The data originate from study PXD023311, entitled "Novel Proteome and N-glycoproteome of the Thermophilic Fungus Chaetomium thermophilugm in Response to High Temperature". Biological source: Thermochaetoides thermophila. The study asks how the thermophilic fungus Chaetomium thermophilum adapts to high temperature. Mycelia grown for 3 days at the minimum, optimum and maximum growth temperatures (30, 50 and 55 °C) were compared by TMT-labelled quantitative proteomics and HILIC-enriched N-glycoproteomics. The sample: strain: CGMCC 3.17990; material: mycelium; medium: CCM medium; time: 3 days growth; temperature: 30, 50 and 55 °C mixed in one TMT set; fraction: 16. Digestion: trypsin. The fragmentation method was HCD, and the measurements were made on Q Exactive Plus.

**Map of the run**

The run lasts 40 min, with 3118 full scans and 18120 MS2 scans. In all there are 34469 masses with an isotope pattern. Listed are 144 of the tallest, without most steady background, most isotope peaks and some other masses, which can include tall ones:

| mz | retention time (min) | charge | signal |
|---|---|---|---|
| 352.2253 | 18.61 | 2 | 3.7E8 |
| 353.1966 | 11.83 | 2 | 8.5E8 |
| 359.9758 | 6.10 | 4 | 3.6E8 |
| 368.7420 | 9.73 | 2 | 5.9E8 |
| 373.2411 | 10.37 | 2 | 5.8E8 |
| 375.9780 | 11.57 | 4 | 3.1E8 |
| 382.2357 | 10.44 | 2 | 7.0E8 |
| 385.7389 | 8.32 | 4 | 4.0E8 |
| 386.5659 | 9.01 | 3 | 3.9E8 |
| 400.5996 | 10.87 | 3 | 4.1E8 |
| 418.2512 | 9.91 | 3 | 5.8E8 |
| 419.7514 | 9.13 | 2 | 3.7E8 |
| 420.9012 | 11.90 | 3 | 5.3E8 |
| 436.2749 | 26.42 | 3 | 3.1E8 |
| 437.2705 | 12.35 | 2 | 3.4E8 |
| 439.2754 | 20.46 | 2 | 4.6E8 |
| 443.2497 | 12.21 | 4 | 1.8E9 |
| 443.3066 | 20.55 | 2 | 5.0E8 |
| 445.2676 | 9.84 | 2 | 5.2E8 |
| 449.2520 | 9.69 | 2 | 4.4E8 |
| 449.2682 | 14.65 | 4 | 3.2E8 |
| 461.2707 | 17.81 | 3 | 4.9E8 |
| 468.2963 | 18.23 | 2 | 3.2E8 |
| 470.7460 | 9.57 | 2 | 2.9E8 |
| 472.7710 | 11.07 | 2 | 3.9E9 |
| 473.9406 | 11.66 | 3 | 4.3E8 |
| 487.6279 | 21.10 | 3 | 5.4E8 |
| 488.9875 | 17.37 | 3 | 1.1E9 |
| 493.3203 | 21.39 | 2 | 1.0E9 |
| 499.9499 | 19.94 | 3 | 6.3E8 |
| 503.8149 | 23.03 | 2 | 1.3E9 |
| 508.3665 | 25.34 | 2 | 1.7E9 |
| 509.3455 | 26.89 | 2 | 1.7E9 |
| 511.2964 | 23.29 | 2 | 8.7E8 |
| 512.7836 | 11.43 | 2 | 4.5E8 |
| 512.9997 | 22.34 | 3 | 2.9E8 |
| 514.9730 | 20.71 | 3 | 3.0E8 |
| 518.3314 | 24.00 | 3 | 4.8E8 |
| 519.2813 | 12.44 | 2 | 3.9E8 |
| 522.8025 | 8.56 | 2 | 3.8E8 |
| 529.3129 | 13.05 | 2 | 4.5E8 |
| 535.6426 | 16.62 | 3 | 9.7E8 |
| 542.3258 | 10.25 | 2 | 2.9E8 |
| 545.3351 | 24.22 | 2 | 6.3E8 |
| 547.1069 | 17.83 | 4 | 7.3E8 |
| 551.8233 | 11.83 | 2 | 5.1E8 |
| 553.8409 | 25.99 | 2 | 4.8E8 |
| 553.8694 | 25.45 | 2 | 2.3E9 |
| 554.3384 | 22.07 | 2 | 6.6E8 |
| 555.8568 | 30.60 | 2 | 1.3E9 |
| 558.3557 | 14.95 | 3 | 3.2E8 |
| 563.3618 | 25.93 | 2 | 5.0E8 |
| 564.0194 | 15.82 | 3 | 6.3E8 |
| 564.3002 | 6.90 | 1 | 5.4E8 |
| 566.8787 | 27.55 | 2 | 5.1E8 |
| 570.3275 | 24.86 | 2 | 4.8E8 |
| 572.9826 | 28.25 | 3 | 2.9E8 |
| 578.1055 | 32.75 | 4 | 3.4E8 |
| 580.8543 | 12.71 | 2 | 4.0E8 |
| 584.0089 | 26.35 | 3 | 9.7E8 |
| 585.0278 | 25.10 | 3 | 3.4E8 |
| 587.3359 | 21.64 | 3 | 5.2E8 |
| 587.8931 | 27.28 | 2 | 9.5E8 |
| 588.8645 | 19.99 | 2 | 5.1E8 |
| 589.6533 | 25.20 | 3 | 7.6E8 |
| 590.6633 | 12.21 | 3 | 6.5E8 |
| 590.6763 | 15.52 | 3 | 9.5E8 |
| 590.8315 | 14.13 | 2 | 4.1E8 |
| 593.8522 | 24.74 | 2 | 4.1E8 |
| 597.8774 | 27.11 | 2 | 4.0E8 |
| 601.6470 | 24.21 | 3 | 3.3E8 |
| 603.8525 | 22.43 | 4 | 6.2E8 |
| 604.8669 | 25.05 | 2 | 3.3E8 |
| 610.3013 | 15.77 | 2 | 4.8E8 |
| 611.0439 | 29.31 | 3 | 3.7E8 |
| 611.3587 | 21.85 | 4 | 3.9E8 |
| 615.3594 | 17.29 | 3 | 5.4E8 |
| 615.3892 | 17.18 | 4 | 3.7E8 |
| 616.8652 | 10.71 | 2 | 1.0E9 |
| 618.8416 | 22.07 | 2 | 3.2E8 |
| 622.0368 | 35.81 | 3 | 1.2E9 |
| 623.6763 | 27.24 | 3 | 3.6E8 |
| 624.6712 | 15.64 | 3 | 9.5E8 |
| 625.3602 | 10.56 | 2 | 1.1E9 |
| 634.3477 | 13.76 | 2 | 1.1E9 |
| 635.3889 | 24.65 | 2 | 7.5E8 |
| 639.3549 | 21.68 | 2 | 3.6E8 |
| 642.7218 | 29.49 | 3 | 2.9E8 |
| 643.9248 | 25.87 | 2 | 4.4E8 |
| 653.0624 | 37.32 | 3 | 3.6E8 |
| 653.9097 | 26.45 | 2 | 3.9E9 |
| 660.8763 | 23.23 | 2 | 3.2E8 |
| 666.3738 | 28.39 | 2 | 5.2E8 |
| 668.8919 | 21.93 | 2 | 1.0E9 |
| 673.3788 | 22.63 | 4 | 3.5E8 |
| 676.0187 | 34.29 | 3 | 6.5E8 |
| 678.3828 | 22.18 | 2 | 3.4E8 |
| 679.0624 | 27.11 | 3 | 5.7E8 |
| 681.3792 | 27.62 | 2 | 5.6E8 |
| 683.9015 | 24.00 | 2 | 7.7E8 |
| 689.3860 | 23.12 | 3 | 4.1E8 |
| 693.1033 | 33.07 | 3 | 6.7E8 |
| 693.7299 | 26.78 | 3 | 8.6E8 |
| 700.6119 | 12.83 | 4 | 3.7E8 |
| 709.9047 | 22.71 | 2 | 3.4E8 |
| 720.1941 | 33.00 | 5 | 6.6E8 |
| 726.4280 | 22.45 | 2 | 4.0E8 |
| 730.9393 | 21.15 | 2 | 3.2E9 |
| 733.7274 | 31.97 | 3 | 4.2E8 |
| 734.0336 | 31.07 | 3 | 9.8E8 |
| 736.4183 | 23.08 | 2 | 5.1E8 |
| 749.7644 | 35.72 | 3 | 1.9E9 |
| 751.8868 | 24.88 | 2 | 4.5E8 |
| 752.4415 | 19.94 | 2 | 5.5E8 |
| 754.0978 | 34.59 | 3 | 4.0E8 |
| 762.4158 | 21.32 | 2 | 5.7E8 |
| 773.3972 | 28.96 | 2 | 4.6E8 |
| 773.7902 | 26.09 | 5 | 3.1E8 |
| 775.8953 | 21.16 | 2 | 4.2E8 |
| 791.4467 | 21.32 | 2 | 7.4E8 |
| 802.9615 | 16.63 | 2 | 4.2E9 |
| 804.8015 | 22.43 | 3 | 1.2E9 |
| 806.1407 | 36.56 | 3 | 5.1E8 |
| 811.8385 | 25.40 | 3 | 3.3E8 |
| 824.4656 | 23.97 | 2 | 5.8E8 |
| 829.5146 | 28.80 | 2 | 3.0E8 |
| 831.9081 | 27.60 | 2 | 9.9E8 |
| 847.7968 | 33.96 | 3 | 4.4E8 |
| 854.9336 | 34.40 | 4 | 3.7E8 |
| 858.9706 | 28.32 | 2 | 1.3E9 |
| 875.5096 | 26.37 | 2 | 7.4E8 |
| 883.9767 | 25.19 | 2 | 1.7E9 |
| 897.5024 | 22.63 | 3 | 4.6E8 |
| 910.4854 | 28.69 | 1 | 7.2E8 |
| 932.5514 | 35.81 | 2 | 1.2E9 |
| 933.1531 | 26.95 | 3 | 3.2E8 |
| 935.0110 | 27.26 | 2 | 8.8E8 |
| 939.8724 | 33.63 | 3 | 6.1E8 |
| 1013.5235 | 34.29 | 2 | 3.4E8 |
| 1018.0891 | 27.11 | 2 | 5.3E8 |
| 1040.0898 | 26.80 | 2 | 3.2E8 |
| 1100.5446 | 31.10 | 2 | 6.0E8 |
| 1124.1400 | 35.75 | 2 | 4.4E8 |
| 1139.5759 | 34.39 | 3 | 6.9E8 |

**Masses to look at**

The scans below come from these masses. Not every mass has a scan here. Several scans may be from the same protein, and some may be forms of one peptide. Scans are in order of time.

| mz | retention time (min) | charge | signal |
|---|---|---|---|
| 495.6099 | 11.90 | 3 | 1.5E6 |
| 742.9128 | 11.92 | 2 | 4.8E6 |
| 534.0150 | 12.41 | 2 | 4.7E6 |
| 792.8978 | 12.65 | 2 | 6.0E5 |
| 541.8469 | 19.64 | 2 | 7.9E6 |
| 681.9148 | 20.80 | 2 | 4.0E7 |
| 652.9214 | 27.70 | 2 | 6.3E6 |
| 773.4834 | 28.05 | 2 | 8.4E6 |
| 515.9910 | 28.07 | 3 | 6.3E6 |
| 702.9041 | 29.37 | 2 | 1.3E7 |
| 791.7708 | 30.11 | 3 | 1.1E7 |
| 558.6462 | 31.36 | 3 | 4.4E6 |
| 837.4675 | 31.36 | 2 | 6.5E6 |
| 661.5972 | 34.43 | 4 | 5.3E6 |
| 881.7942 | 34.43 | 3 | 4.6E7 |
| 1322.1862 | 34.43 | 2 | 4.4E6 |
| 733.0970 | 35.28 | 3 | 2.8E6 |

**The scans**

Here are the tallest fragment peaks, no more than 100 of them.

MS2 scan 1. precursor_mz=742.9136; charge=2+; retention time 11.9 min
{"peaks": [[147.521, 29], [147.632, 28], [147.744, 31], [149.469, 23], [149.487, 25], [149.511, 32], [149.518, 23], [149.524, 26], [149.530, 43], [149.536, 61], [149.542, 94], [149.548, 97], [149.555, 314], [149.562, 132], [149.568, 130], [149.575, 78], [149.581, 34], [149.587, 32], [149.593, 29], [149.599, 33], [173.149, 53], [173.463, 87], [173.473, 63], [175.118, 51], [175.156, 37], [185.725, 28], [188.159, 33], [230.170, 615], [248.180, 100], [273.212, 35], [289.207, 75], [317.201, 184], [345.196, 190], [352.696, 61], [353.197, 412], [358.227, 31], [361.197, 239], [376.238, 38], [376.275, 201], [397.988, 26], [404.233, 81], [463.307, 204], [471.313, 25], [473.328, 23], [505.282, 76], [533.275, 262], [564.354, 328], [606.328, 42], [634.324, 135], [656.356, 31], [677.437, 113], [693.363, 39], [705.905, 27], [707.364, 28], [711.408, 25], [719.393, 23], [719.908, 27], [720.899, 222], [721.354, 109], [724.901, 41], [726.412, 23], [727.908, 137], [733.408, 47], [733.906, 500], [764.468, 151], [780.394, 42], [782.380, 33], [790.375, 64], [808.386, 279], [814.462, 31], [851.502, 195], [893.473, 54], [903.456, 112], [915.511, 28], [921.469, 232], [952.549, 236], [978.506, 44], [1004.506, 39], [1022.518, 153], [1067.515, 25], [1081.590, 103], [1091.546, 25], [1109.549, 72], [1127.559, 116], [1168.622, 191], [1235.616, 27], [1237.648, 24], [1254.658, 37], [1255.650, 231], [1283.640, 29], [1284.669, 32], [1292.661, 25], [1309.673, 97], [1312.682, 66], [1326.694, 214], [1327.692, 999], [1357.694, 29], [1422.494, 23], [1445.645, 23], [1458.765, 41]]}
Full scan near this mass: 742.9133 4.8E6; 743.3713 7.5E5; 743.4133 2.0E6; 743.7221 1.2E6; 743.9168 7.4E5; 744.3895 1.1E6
Proposed peptide: (+229.16)-SSETSSITSK(+229.16) (confidence 0.99)
Source protein: Uncharacterized protein (CTHT_0063810, G0SEH9, Chaetomium thermophilum)
Peak annotations: 230.170 (intact tag) | 289.207 (a1+) | 317.201 (b1+) | 376.238 (a2+) | 376.275 (y1+) | 404.233 (b2+) | 463.307 (y2+) | 505.282 (a3+) | 533.275 (b3+) | 564.354 (y3+) | 606.328 (a4+) | 634.324 (b4+) | 677.437 (y4+) | 693.363 (a5+) | 721.354 (b5+) | 733.906 (p-H2O++) | 764.468 (y5+) | 780.394 (a6+) | 790.375 (b6-H2O+) | 808.386 (b6+) | 851.502 (y6+) | 893.473 (a7+) | 903.456 (b7-H2O+) | 921.469 (b7+) | 952.549 (y7+) | 1004.506 (b8-H2O+) | 1022.518 (b8+) | 1081.590 (y8+) | 1091.546 (b9-H2O+) | 1109.549 (b9+) | 1168.622 (y9+)

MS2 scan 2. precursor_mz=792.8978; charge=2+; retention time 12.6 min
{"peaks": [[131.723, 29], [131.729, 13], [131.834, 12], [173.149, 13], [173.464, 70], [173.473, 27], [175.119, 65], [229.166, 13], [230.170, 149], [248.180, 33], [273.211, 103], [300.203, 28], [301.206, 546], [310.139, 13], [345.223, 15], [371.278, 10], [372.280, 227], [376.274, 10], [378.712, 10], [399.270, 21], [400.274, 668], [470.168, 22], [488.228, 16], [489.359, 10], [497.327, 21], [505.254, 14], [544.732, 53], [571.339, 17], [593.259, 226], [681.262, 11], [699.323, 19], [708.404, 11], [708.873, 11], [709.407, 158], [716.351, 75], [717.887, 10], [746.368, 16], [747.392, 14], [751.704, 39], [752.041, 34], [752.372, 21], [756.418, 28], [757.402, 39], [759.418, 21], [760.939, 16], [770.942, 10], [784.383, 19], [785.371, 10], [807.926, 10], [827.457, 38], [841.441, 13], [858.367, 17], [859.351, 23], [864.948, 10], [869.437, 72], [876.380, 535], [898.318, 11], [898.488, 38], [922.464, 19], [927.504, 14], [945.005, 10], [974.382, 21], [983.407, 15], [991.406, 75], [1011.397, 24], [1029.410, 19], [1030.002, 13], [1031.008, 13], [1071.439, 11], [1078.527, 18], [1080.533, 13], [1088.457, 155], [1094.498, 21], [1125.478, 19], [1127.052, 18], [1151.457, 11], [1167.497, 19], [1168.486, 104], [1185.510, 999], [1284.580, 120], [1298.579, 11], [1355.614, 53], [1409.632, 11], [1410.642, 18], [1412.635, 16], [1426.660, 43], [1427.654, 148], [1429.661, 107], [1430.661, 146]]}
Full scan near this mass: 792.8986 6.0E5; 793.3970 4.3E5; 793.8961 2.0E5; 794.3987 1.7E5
Proposed peptide: (+229.16)-AVPPDC(+57.02)PNC(+57.02)GIR (confidence 0.90)
Source protein: Uncharacterized protein (CTHT_0068760, G0SH55, Chaetomium thermophilum)
Peak annotations: 175.119 (y1+) | 230.170 (intact tag) | 273.211 (a1+) | 301.206 (b1+) | 310.139 (PPD internal) | 345.223 (y3+) | 372.280 (a2+) | 400.274 (b2+) | 470.168 (PPDC(+57.02) internal) | 488.228 (y4-NH3+) | 497.327 (b3+) | 505.254 (y4+) | 544.732 (y9++) | 593.259 (y10++) | 681.262 (PPDC(+57.02)PN internal) | 699.323 (y6-NH3+) | 709.407 (b5+) | 716.351 (y6+) | 784.383 (p-NH3++) | 841.441 (a6+) | 859.351 (y7-NH3+) | 869.437 (b6+) | 876.380 (y7+) | 974.382 (y8-NH3+) | 991.406 (y8+) | 1071.439 (y9-NH3+) | 1080.533 (b8+) | 1088.457 (y9+) | 1167.497 (y10-H2O+) | 1168.486 (y10-NH3+) | 1185.510 (y10+) | 1284.580 (y11+)

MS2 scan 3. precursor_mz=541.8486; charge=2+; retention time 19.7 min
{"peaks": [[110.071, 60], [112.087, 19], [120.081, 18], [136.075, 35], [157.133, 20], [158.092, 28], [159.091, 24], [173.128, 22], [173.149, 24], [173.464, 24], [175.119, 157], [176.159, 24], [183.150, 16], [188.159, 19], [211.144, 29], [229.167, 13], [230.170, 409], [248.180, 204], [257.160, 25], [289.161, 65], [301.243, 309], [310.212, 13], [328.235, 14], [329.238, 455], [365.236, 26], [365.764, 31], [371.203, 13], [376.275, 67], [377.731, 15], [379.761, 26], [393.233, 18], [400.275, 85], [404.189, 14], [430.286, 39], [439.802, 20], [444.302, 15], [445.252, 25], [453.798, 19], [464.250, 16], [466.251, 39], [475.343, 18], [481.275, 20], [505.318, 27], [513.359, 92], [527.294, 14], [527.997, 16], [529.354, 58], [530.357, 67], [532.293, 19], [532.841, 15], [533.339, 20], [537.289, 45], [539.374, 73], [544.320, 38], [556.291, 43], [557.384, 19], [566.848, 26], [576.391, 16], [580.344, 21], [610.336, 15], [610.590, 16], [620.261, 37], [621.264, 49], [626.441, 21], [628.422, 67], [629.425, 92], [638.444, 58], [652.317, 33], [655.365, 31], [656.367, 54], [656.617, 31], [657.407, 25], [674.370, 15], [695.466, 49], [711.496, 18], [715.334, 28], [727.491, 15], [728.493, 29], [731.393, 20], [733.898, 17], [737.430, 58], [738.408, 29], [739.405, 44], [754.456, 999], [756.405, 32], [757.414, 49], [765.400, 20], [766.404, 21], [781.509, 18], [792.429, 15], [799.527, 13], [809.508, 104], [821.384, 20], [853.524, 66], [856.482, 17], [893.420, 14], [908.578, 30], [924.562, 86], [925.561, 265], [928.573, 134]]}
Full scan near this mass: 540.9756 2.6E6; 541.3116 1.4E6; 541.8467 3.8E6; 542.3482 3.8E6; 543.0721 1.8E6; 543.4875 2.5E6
Proposed peptide: (+229.16)-VPLVGNVR (confidence 0.99)
Source protein: Chromosome transmission fidelity protein 4 (CTHT_0005470, G0RY54, Chaetomium thermophilum)
Peak annotations: 112.087 (immonium R-NH3) | 158.092 (y1-NH3+) | 175.119 (y1+) | 183.150 (PL-CO internal) | 211.144 (PL internal) | 230.170 (intact tag) | 257.160 (y2-NH3+) | 301.243 (a1+) | 310.212 (PLV internal) | 329.238 (b1+) | 371.203 (y3-NH3+) | 377.731 (y7++) | 445.252 (y4+) | 481.275 (PLVGN internal) | 527.294 (y5-NH3+) | 532.841 (p-H2O++) | 533.339 (p-NH3++) | 539.374 (b3+) | 544.320 (y5+) | 580.344 (PLVGNV internal) | 638.444 (b4+) | 657.407 (y6+) | 695.466 (b5+) | 737.430 (y7-NH3+) | 754.456 (y7+) | 781.509 (a6+) | 809.508 (b6+) | 908.578 (b7+)

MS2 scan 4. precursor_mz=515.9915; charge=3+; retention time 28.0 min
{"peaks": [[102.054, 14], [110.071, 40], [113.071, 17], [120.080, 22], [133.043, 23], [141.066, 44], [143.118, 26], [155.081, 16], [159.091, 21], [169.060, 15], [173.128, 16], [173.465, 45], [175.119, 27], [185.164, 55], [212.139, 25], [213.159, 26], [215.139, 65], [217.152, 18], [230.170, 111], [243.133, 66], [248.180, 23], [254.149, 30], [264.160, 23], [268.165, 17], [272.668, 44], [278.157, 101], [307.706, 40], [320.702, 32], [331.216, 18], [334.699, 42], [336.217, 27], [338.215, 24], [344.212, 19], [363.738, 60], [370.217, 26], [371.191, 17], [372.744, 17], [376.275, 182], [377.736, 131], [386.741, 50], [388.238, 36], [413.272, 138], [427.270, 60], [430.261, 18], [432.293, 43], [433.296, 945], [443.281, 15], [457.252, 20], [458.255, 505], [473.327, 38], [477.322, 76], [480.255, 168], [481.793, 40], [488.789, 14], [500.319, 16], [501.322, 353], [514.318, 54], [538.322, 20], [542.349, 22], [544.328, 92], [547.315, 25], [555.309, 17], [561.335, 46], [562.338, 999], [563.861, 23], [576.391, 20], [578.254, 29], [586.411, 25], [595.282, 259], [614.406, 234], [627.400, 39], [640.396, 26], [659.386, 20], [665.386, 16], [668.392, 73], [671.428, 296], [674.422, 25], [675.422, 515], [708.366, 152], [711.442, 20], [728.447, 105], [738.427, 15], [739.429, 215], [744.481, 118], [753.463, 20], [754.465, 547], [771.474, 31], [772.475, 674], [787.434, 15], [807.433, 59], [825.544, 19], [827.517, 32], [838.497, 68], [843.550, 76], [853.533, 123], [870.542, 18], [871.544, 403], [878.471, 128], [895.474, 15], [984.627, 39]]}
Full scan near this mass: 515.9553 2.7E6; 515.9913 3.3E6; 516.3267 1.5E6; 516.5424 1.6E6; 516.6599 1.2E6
Proposed peptide: (+229.16)-TGLLGTVIEGK(+229.16) (confidence 0.99)
Source protein: DMAP1-binding domain-containing protein (CTHT_0022200, G0S415, Chaetomium thermophilum)
Peak annotations: 102.054 (immonium E) | 185.164 (VI-CO internal) | 213.159 (VI internal) | 215.139 (IE-CO internal) | 217.152 (y2++) | 230.170 (intact tag) | 243.133 (IE internal) | 272.668 (y3-H2O++) | 331.216 (b1+) | 338.215 (y4++) | 376.275 (y1+) | 388.238 (b2+) | 433.296 (y2+) | 473.327 (a3+) | 501.322 (b3+) | 514.318 (y8-H2O++) | 544.328 (y3-H2O+) | 562.338 (y3+) | 586.411 (a4+) | 614.406 (b4+) | 671.428 (b5+) | 675.422 (y4+) | 744.481 (a6+) | 754.465 (b6-H2O+) | 772.475 (b6+) | 843.550 (a7+) | 853.533 (b7-H2O+) | 871.544 (b7+) | 984.627 (b8+)

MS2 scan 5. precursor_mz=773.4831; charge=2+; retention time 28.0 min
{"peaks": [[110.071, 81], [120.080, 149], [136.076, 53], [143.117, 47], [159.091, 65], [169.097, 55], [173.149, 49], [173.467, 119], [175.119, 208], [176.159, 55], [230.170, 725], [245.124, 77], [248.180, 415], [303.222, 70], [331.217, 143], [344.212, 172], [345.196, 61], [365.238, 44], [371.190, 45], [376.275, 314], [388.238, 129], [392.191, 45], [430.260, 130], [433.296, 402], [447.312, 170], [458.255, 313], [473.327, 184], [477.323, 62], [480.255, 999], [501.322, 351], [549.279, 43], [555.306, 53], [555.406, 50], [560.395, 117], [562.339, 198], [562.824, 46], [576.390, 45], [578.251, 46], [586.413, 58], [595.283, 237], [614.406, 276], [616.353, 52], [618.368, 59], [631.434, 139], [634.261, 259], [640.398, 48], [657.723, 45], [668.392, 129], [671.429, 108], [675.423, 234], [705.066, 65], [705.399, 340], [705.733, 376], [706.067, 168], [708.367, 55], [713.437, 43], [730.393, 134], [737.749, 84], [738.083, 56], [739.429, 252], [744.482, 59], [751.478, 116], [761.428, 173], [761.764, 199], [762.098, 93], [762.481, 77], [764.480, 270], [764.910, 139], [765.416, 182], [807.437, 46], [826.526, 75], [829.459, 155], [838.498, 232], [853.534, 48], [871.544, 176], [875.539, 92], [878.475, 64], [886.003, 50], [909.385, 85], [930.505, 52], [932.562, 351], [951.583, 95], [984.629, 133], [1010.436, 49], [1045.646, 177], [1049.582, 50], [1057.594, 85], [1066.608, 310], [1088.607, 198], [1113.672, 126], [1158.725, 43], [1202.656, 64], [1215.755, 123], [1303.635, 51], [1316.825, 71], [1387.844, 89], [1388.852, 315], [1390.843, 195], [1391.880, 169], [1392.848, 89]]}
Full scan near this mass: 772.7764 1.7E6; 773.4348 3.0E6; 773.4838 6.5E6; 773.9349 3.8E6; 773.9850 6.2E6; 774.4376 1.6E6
The same neutral mass as scan 4, at another charge and at about the same time. Shared peaks include scan 4's b4+, b5+, b7+, b8+, y1+, y2+, y3+ and y4+.
Proposed peptide: (+229.16)-TGLLGTVIEGK(+229.16) (confidence 0.99)
Source protein: DMAP1-binding domain-containing protein (CTHT_0022200, G0S415, Chaetomium thermophilum)
Peak annotations: 230.170 (intact tag) | 303.222 (a1+) | 331.217 (b1+) | 376.275 (y1+) | 388.238 (b2+) | 433.296 (y2+) | 473.327 (a3+) | 501.322 (b3+) | 562.339 (y3+) | 586.413 (a4+) | 614.406 (b4+) | 671.429 (b5+) | 675.423 (y4+) | 764.480 (p-H2O++) | 853.534 (b7-H2O+) | 871.544 (b7+) | 875.539 (y6+) | 932.562 (y7+) | 984.629 (b8+) | 1045.646 (y8+) | 1113.672 (b9+) | 1158.725 (y9+) | 1215.755 (y10+)

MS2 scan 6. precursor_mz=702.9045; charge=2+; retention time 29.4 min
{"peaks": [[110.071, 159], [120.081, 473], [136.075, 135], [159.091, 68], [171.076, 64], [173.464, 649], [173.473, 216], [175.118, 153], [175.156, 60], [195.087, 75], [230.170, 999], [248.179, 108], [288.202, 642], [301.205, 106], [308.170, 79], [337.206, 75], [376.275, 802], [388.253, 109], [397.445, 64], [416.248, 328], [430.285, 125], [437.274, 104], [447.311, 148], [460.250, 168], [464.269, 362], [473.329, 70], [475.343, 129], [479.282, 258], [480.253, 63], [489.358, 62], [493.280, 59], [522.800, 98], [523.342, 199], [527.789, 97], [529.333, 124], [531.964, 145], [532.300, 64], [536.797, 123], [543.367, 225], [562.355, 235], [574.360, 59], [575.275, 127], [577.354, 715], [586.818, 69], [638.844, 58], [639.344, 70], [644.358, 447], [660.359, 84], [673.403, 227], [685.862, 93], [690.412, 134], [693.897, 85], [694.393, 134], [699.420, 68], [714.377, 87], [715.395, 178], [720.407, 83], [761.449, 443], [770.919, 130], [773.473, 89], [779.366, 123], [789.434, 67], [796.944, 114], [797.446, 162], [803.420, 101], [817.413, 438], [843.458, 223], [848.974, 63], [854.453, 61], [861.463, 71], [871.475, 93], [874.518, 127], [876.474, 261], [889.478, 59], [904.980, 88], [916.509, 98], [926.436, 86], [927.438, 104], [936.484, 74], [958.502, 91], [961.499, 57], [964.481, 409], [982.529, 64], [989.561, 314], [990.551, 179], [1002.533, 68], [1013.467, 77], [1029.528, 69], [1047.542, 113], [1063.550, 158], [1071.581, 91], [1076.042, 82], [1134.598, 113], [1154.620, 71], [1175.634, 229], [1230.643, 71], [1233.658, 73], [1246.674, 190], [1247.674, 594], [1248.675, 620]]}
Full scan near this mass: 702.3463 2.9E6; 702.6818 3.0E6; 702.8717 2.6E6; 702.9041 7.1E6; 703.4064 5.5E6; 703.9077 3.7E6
Proposed peptide: (+229.16)-WLDAQWK(+229.16) (confidence 0.99)
Source protein: Large ribosomal subunit protein uL23m (CTHT_0033240, G0S5K1, Chaetomium thermophilum)
Peak annotations: 159.091 (immonium W) | 230.170 (intact tag) | 376.275 (y1+) | 388.253 (a1+) | 416.248 (b1+) | 529.333 (b2+) | 562.355 (y2+) | 644.358 (b3+) | 690.412 (y3+) | 693.897 (p-H2O++) | 694.393 (p-NH3++) | 715.395 (b4+) | 761.449 (y4+) | 843.458 (b5+) | 876.474 (y5+) | 989.561 (y6+) | 1029.528 (b6+)

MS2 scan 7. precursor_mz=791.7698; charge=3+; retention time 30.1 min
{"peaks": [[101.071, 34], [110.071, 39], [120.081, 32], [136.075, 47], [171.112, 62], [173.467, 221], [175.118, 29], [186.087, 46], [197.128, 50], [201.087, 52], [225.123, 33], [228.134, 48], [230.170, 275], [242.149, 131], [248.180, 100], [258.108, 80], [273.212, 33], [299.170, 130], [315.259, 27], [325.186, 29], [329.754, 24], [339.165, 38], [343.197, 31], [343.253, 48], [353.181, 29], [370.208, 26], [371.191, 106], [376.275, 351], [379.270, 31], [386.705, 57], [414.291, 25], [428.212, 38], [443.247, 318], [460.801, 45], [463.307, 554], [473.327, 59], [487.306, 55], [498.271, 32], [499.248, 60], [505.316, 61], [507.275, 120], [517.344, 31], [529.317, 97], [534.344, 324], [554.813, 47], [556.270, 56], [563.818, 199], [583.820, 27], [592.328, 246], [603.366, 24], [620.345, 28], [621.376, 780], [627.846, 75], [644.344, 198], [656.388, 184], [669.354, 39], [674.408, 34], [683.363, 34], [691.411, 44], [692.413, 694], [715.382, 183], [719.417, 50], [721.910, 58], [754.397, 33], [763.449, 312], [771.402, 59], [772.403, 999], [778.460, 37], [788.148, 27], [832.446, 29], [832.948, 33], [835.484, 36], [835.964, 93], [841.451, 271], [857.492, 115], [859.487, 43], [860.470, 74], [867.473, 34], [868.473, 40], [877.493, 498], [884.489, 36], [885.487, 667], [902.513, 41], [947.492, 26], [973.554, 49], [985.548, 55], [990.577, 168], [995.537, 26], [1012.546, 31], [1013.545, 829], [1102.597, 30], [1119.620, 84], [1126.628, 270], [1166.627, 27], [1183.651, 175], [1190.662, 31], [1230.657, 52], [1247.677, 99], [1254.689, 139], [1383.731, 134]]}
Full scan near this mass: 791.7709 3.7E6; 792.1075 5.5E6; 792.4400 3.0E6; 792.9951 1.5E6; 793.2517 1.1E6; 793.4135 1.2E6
Proposed peptide: (+229.16)-LADDAGLQLGAELNAASASK(+229.16) (confidence 0.99)
Source protein: Uncharacterized protein (CTHT_0011070, G0S0S5, Chaetomium thermophilum)
Peak annotations: 101.071 (immonium Q) | 171.112 (GL internal) | 186.087 (NA internal) | 201.087 (AE internal) | 228.134 (LN internal) | 230.170 (intact tag) | 242.149 (LQ internal) | 258.108 (GAE internal) | 299.170 (GLQ internal) | 315.259 (a1+) | 343.253 (b1+) | 370.208 (AGLQ internal) | 371.191 (LGAE internal) | 376.275 (y1+) | 414.291 (b2+) | 428.212 (AELN internal) | 463.307 (y2+) | 529.317 (b3+) | 534.344 (y3+) | 603.366 (y4-H2O+) | 621.376 (y4+) | 644.344 (b4+) | 674.408 (y5-H2O+) | 692.413 (y5+) | 715.382 (b5+) | 754.397 (b6-H2O+) | 763.449 (y6+) | 772.403 (b6+) | 857.492 (a7+) | 859.487 (y7-H2O+) | 860.470 (y7-NH3+) | 867.473 (b7-H2O+) | 877.493 (y7+) | 885.487 (b7+) | 973.554 (y8-NH3+) | 985.548 (a8+) | 990.577 (y8+) | 995.537 (b8-H2O+) | 1013.545 (b8+) | 1102.597 (y9-NH3+) | 1119.620 (y9+) | 1126.628 (b9+) | 1166.627 (b10-NH3+) | 1183.651 (b10+) | 1190.662 (y10+) | 1230.657 (y11-NH3+) | 1247.677 (y11+) | 1254.689 (b11+) | 1383.731 (b12+)

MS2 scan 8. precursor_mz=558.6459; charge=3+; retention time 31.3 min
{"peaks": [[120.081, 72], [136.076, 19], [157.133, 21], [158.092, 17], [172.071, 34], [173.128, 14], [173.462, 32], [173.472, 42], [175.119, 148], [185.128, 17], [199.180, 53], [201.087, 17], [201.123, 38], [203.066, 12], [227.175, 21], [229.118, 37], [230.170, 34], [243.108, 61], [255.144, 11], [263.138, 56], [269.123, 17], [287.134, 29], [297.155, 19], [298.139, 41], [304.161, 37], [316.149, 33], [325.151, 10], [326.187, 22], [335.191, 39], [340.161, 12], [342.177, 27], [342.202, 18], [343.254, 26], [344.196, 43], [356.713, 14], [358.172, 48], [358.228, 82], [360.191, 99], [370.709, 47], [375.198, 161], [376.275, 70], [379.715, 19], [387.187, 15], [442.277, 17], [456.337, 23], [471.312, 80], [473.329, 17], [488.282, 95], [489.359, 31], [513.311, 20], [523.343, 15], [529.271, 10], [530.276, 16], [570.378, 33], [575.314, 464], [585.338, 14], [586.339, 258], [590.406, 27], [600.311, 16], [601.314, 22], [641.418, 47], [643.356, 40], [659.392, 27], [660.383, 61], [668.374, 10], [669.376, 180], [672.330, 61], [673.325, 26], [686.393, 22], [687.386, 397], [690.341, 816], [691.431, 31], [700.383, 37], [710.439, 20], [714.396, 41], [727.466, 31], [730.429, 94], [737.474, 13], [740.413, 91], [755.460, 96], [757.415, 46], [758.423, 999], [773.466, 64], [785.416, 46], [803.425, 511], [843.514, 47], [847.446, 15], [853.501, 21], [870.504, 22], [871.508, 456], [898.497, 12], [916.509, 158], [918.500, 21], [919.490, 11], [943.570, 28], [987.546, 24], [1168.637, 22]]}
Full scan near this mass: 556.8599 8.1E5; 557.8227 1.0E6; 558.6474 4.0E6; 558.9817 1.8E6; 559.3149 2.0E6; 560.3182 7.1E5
Proposed peptide: (+229.16)-QLDTALLDSLAER (confidence 0.99)
Source protein: DMAP1-binding domain-containing protein (CTHT_0022200, G0S415, Chaetomium thermophilum)
Peak annotations: 157.133 (AL-CO internal) | 158.092 (y1-NH3+) | 173.128 (SL-CO internal) | 175.119 (y1+) | 185.128 (AL internal) | 199.180 (LL-CO internal) | 201.087 (AE internal) | 201.123 (SL internal) | 203.066 (DS internal) | 227.175 (LL internal) | 229.118 (LD internal) | 230.170 (intact tag) | 287.134 (y2-NH3+) | 298.139 (LDS-H2O internal) | 304.161 (y2+) | 316.149 (LDS internal) | 342.202 (LLD internal) | 358.172 (y3-NH3+) | 358.228 (b1+) | 375.198 (y3+) | 387.187 (DSLA internal) | 471.312 (b2+) | 488.282 (y4+) | 575.314 (y5+) | 586.339 (b3+) | 659.392 (a4+) | 669.376 (b4-H2O+) | 672.330 (y6-H2O+) | 687.386 (b4+) | 690.341 (y6+) | 730.429 (a5+) | 740.413 (b5-H2O+) | 758.423 (b5+) | 785.416 (y7-H2O+) | 803.425 (y7+) | 843.514 (a6+) | 853.501 (b6-H2O+) | 871.508 (b6+) | 898.497 (y8-H2O+) | 916.509 (y8+) | 987.546 (y9+) | 1168.637 (b9-H2O+)

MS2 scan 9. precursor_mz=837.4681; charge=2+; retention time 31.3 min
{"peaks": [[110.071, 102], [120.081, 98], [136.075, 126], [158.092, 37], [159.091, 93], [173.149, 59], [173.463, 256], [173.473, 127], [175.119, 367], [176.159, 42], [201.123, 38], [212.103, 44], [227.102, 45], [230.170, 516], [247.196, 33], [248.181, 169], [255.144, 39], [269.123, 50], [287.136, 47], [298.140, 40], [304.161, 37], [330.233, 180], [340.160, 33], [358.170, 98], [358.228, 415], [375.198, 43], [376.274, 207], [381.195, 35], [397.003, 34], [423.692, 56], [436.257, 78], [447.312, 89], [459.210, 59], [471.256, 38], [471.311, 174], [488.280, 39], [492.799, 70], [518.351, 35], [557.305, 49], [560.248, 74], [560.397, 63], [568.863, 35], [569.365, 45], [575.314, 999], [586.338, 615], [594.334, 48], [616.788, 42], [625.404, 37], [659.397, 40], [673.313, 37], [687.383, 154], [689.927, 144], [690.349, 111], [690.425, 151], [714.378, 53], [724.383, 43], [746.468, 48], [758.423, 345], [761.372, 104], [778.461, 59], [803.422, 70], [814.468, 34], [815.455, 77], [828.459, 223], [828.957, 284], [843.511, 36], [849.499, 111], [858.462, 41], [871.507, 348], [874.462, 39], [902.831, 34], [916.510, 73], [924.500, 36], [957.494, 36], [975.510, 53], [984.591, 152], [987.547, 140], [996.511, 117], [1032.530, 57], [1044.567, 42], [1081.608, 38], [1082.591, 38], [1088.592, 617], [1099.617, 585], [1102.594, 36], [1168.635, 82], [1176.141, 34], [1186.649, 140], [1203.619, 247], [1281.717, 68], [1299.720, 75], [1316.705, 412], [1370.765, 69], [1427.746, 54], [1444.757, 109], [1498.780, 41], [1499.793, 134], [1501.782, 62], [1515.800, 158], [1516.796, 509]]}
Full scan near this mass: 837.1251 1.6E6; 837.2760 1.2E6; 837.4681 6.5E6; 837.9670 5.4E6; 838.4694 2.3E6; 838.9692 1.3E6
The same neutral mass as scan 8, in a different charge state and at about the same time. Recurring here: scan 8's y1+, y2+, y3+, y4+, y5+, y7+, y8+ and y9+.
Proposed peptide: (+229.16)-QLDTALLDSLAER (confidence 0.99)
Source protein: DMAP1-binding domain-containing protein (CTHT_0022200, G0S415, Chaetomium thermophilum)
Peak annotations: 158.092 (y1-NH3+) | 175.119 (y1+) | 201.123 (SL internal) | 230.170 (intact tag) | 287.136 (y2-NH3+) | 304.161 (y2+) | 330.233 (a1+) | 358.170 (y3-NH3+) | 358.228 (b1+) | 375.198 (y3+) | 471.256 (y4-NH3+) | 471.311 (b2+) | 488.280 (y4+) | 557.305 (y5-H2O+) | 575.314 (y5+) | 586.338 (b3+) | 673.313 (y6-NH3+) | 687.383 (b4+) | 758.423 (b5+) | 803.422 (y7+) | 828.459 (p-H2O++) | 828.957 (p-NH3++) | 843.511 (a6+) | 871.507 (b6+) | 916.510 (y8+) | 984.591 (b7+) | 987.547 (y9+) | 1081.608 (b8-H2O+) | 1082.591 (b8-NH3+) | 1088.592 (y10+) | 1099.617 (b8+) | 1168.635 (b9-H2O+) | 1186.649 (b9+) | 1203.619 (y11+) | 1281.717 (b10-H2O+) | 1316.705 (y12+) | 1370.765 (b11+)

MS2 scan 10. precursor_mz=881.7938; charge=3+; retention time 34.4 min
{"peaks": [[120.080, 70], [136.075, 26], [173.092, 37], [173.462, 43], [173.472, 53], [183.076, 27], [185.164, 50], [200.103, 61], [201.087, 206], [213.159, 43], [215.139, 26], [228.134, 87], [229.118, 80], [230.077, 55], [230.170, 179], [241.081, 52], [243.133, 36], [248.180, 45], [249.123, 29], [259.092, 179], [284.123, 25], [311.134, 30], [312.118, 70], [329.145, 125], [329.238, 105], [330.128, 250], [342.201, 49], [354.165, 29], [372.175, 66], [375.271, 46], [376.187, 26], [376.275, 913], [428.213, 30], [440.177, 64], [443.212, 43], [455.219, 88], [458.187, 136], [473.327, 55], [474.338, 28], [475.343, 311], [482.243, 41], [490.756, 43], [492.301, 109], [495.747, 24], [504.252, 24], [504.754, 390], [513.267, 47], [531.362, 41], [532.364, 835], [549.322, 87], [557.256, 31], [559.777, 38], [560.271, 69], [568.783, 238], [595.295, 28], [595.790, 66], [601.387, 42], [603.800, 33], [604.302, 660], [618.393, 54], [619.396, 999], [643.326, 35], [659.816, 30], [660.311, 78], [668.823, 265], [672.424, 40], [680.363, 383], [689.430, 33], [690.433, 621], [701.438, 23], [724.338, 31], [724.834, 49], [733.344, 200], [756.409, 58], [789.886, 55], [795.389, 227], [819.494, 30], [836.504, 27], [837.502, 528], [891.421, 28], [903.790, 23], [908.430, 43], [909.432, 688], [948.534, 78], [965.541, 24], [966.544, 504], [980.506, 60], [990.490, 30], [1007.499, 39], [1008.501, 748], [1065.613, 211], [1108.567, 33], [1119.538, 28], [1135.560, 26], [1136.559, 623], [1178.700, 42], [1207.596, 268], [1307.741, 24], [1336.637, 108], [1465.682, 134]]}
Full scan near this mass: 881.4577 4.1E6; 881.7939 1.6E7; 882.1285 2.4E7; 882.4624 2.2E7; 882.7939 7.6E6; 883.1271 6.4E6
Proposed peptide: (+229.16)-VYGMN(+0.98)NVQAEELVEFASGVK(+229.16) (confidence 0.98)
Source protein: ATP synthase subunit alpha (CTHT_0073120, G0SHR7, Chaetomium thermophilum)
Peak annotations: 120.080 (immonium F) | 136.075 (immonium Y) | 173.092 (AE-CO internal) | 183.076 (AE-H2O internal) | 185.164 (LV-CO internal) | 200.103 (QA internal) | 201.087 (AE internal) | 213.159 (LV internal) | 215.139 (EL-CO internal) | 228.134 (VQ internal) | 229.118 (VE internal) | 230.077 (N(+0.98)N internal) | 230.170 (intact tag) | 241.081 (EE-H2O internal) | 243.133 (EL internal) | 259.092 (EE internal) | 312.118 (AEE-H2O internal) | 329.145 (N(+0.98)NV internal) | 329.238 (b1+) | 330.128 (AEE internal) | 342.201 (ELV internal) | 354.165 (EEL-H2O internal) | 372.175 (EEL internal) | 376.187 (VEF internal) | 376.275 (y1+) | 428.213 (VQAE internal) | 443.212 (AEEL internal) | 458.187 (QAEE internal) | 475.343 (y2+) | 492.301 (b2+) | 532.364 (y3+) | 549.322 (b3+) | 601.387 (y4-H2O+) | 619.396 (y4+) | 672.424 (y5-H2O+) | 680.363 (b4+) | 690.433 (y5+) | 795.389 (b5+) | 819.494 (y6-H2O+) | 837.502 (y6+) | 891.421 (b6-H2O+) | 909.432 (b6+) | 948.534 (y7-H2O+) | 966.544 (y7+) | 980.506 (a7+) | 990.490 (b7-H2O+) | 1008.501 (b7+) | 1065.613 (y8+) | 1108.567 (a8+) | 1119.538 (b8-NH3+) | 1136.559 (b8+) | 1178.700 (y9+) | 1207.596 (b9+) | 1307.741 (y10+) | 1336.637 (b10+) | 1465.682 (b11+)

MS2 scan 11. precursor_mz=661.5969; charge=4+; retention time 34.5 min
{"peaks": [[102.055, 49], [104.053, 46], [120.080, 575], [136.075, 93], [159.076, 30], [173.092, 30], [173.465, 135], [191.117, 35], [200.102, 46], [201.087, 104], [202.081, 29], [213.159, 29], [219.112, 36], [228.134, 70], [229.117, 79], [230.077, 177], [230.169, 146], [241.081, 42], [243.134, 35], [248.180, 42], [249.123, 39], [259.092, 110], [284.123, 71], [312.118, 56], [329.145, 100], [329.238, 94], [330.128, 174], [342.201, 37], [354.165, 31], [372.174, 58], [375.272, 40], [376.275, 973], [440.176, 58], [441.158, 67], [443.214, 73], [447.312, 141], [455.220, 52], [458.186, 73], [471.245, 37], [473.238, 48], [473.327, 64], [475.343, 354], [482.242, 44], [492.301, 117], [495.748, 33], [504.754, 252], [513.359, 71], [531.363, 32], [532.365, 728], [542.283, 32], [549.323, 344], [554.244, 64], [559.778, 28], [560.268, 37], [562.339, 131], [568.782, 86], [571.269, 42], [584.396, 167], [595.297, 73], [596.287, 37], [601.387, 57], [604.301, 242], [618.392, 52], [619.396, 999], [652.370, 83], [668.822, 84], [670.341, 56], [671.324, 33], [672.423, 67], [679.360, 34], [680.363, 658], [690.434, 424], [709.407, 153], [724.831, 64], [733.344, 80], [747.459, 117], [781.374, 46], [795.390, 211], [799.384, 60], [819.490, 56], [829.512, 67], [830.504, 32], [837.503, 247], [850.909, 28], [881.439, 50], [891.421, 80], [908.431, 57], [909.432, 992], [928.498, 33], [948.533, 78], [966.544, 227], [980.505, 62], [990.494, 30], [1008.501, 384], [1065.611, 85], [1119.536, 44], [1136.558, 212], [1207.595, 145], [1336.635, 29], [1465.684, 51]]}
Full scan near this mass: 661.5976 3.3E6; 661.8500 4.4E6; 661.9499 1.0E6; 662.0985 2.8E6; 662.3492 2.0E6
The same neutral mass as scan 10, at another charge and at about the same time. The peaks in common include that scan's y1+, y2+, y3+, y4+, y5+, y6+, y7+ and y8+.
Proposed peptide: (+229.16)-VYGMN(+0.98)NVQAEELVEFASGVK(+229.16) (confidence 0.95)
Source protein: ATP synthase subunit alpha (CTHT_0073120, G0SHR7, Chaetomium thermophilum)
Peak annotations: 102.055 (immonium E) | 104.053 (immonium M) | 120.080 (immonium F) | 136.075 (immonium Y) | 159.076 (AS internal) | 173.092 (AE-CO internal) | 191.117 (FA-CO internal) | 200.102 (QA internal) | 201.087 (AE internal) | 202.081 (N(+0.98)N-CO internal) | 213.159 (LV internal) | 219.112 (FA internal) | 228.134 (VQ internal) | 229.117 (VE internal) | 230.077 (N(+0.98)N internal) | 230.169 (intact tag) | 241.081 (EE-H2O internal) | 243.134 (EL internal) | 259.092 (EE internal) | 312.118 (AEE-H2O internal) | 329.145 (N(+0.98)NV internal) | 329.238 (b1+) | 330.128 (AEE internal) | 342.201 (ELV internal) | 354.165 (EEL-H2O internal) | 372.174 (EEL internal) | 376.275 (y1+) | 443.214 (AEEL internal) | 458.186 (QAEE internal) | 471.245 (EELV internal) | 475.343 (y2+) | 492.301 (b2+) | 532.365 (y3+) | 549.323 (b3+) | 601.387 (y4-H2O+) | 619.396 (y4+) | 652.370 (a4+) | 672.423 (y5-H2O+) | 680.363 (b4+) | 690.434 (y5+) | 795.390 (b5+) | 819.490 (y6-H2O+) | 837.503 (y6+) | 881.439 (a6+) | 891.421 (b6-H2O+) | 909.432 (b6+) | 948.533 (y7-H2O+) | 966.544 (y7+) | 980.505 (a7+) | 990.494 (b7-H2O+) | 1008.501 (b7+) | 1065.611 (y8+) | 1119.536 (b8-NH3+) | 1136.558 (b8+) | 1207.595 (b9+) | 1336.635 (b10+) | 1465.684 (b11+)

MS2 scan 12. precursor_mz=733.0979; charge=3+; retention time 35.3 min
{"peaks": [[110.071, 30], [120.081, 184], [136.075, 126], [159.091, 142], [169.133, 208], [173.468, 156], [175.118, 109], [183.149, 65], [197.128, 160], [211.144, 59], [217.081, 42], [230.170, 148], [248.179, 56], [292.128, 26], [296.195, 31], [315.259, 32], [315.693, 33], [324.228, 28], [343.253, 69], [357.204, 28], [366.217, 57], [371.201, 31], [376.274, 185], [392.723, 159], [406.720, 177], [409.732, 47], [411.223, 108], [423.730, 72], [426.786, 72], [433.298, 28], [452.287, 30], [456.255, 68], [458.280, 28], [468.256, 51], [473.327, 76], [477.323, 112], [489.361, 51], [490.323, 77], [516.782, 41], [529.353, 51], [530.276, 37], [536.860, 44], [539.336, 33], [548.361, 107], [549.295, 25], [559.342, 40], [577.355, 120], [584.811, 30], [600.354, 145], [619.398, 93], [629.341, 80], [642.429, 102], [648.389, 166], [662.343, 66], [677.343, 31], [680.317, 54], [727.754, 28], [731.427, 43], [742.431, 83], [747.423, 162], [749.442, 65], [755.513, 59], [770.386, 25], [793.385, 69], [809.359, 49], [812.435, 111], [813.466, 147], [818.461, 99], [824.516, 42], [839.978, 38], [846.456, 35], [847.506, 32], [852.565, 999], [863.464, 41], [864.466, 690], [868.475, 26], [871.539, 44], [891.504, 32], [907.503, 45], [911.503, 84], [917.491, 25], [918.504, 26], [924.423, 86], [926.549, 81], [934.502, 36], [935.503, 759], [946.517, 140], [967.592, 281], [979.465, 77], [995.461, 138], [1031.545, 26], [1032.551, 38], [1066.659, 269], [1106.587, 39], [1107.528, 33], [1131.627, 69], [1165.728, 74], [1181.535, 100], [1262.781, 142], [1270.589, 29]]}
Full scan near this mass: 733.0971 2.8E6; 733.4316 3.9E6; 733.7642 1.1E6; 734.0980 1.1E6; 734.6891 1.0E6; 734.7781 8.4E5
Proposed peptide: (+229.16)-IFSATDAPVVDPLIQIIR (confidence 0.99)
Source protein: Cell morphogenesis protein (PAG1)-like protein (CTHT_0033360, G0S5R6, Chaetomium thermophilum)
Peak annotations: 120.081 (immonium F) | 169.133 (PV-CO internal) | 175.118 (y1+) | 183.149 (PL-CO internal) | 197.128 (PV internal) | 211.144 (PL internal) | 217.081 (TD internal) | 230.170 (intact tag) | 296.195 (PVV internal) | 315.259 (a1+) | 324.228 (PLI internal) | 343.253 (b1+) | 411.223 (PVVD internal) | 426.786 (y7++) | 452.287 (PLIQ internal) | 490.323 (b2+) | 559.342 (b3-H2O+) | 577.355 (b3+) | 642.429 (y5+) | 648.389 (b4+) | 731.427 (b5-H2O+) | 749.442 (b5+) | 755.513 (y6+) | 846.456 (b6-H2O+) | 852.565 (y7+) | 864.466 (b6+) | 907.503 (a7+) | 917.491 (b7-H2O+) | 935.503 (b7+) | 967.592 (y8+) | 1032.551 (b8+) | 1066.659 (y9+) | 1131.627 (b9+) | 1165.728 (y10+) | 1262.781 (y11+)
Probably mixed in: (+229.16)-EVAAFAQFGSDLDAATK(+229.16) (3+), giving 376.274 (y1+) | 458.280 (b2+) | 477.323 (y2+) | 548.361 (y3+) | 600.354 (b4+) | 619.398 (y4+) | 747.423 (b5+) | 818.461 (b6+) | 847.506 (y6+) | 946.517 (b7+) | 1106.587 (y9+)

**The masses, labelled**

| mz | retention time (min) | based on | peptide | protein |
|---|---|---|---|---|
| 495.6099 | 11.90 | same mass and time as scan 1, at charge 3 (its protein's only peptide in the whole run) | (+229.16)-SSETSSITSK(+229.16) | Uncharacterized protein (G0SEH9) (rests on one peptide) |
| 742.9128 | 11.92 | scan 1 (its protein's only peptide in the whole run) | (+229.16)-SSETSSITSK(+229.16) | Uncharacterized protein (G0SEH9) (rests on one peptide) |
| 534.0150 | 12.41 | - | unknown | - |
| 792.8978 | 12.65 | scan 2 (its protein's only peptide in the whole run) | (+229.16)-AVPPDC(+57.02)PNC(+57.02)GIR | Uncharacterized protein (G0SH55) (rests on one peptide) |
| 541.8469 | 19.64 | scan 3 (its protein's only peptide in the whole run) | (+229.16)-VPLVGNVR | Chromosome transmission fidelity protein 4 (G0RY54) (rests on one peptide) |
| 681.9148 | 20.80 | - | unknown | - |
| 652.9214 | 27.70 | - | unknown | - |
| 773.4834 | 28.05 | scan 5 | (+229.16)-TGLLGTVIEGK(+229.16) | DMAP1-binding domain-containing protein (G0S415) |
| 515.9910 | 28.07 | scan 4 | (+229.16)-TGLLGTVIEGK(+229.16) | DMAP1-binding domain-containing protein (G0S415) |
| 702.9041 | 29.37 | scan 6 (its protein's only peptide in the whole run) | (+229.16)-WLDAQWK(+229.16) | Large ribosomal subunit protein uL23m (G0S5K1) (rests on one peptide) |
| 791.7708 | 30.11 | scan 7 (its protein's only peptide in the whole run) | (+229.16)-LADDAGLQLGAELNAASASK(+229.16) | Uncharacterized protein (G0S0S5) (rests on one peptide) |
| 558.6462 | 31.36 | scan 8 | (+229.16)-QLDTALLDSLAER | DMAP1-binding domain-containing protein (G0S415) |
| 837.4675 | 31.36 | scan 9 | (+229.16)-QLDTALLDSLAER | DMAP1-binding domain-containing protein (G0S415) |
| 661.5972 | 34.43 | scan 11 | (+229.16)-VYGMN(+0.98)NVQAEELVEFASGVK(+229.16) | ATP synthase subunit alpha (G0SHR7) |
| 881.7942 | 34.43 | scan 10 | (+229.16)-VYGMN(+0.98)NVQAEELVEFASGVK(+229.16) | ATP synthase subunit alpha (G0SHR7) |
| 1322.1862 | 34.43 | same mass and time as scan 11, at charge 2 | (+229.16)-VYGMN(+0.98)NVQAEELVEFASGVK(+229.16) | ATP synthase subunit alpha (G0SHR7) |
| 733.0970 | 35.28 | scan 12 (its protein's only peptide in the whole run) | (+229.16)-IFSATDAPVVDPLIQIIR | Cell morphogenesis protein (PAG1)-like protein (G0S5R6) (rests on one peptide) |

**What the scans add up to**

- Scans 4, 5, 8 and 9: 2 peptides of DMAP1-binding domain-containing protein (CTHT_0022200, G0S415, Chaetomium thermophilum). These scans cover residues 815-825 and 909-921 of its 1799 residues.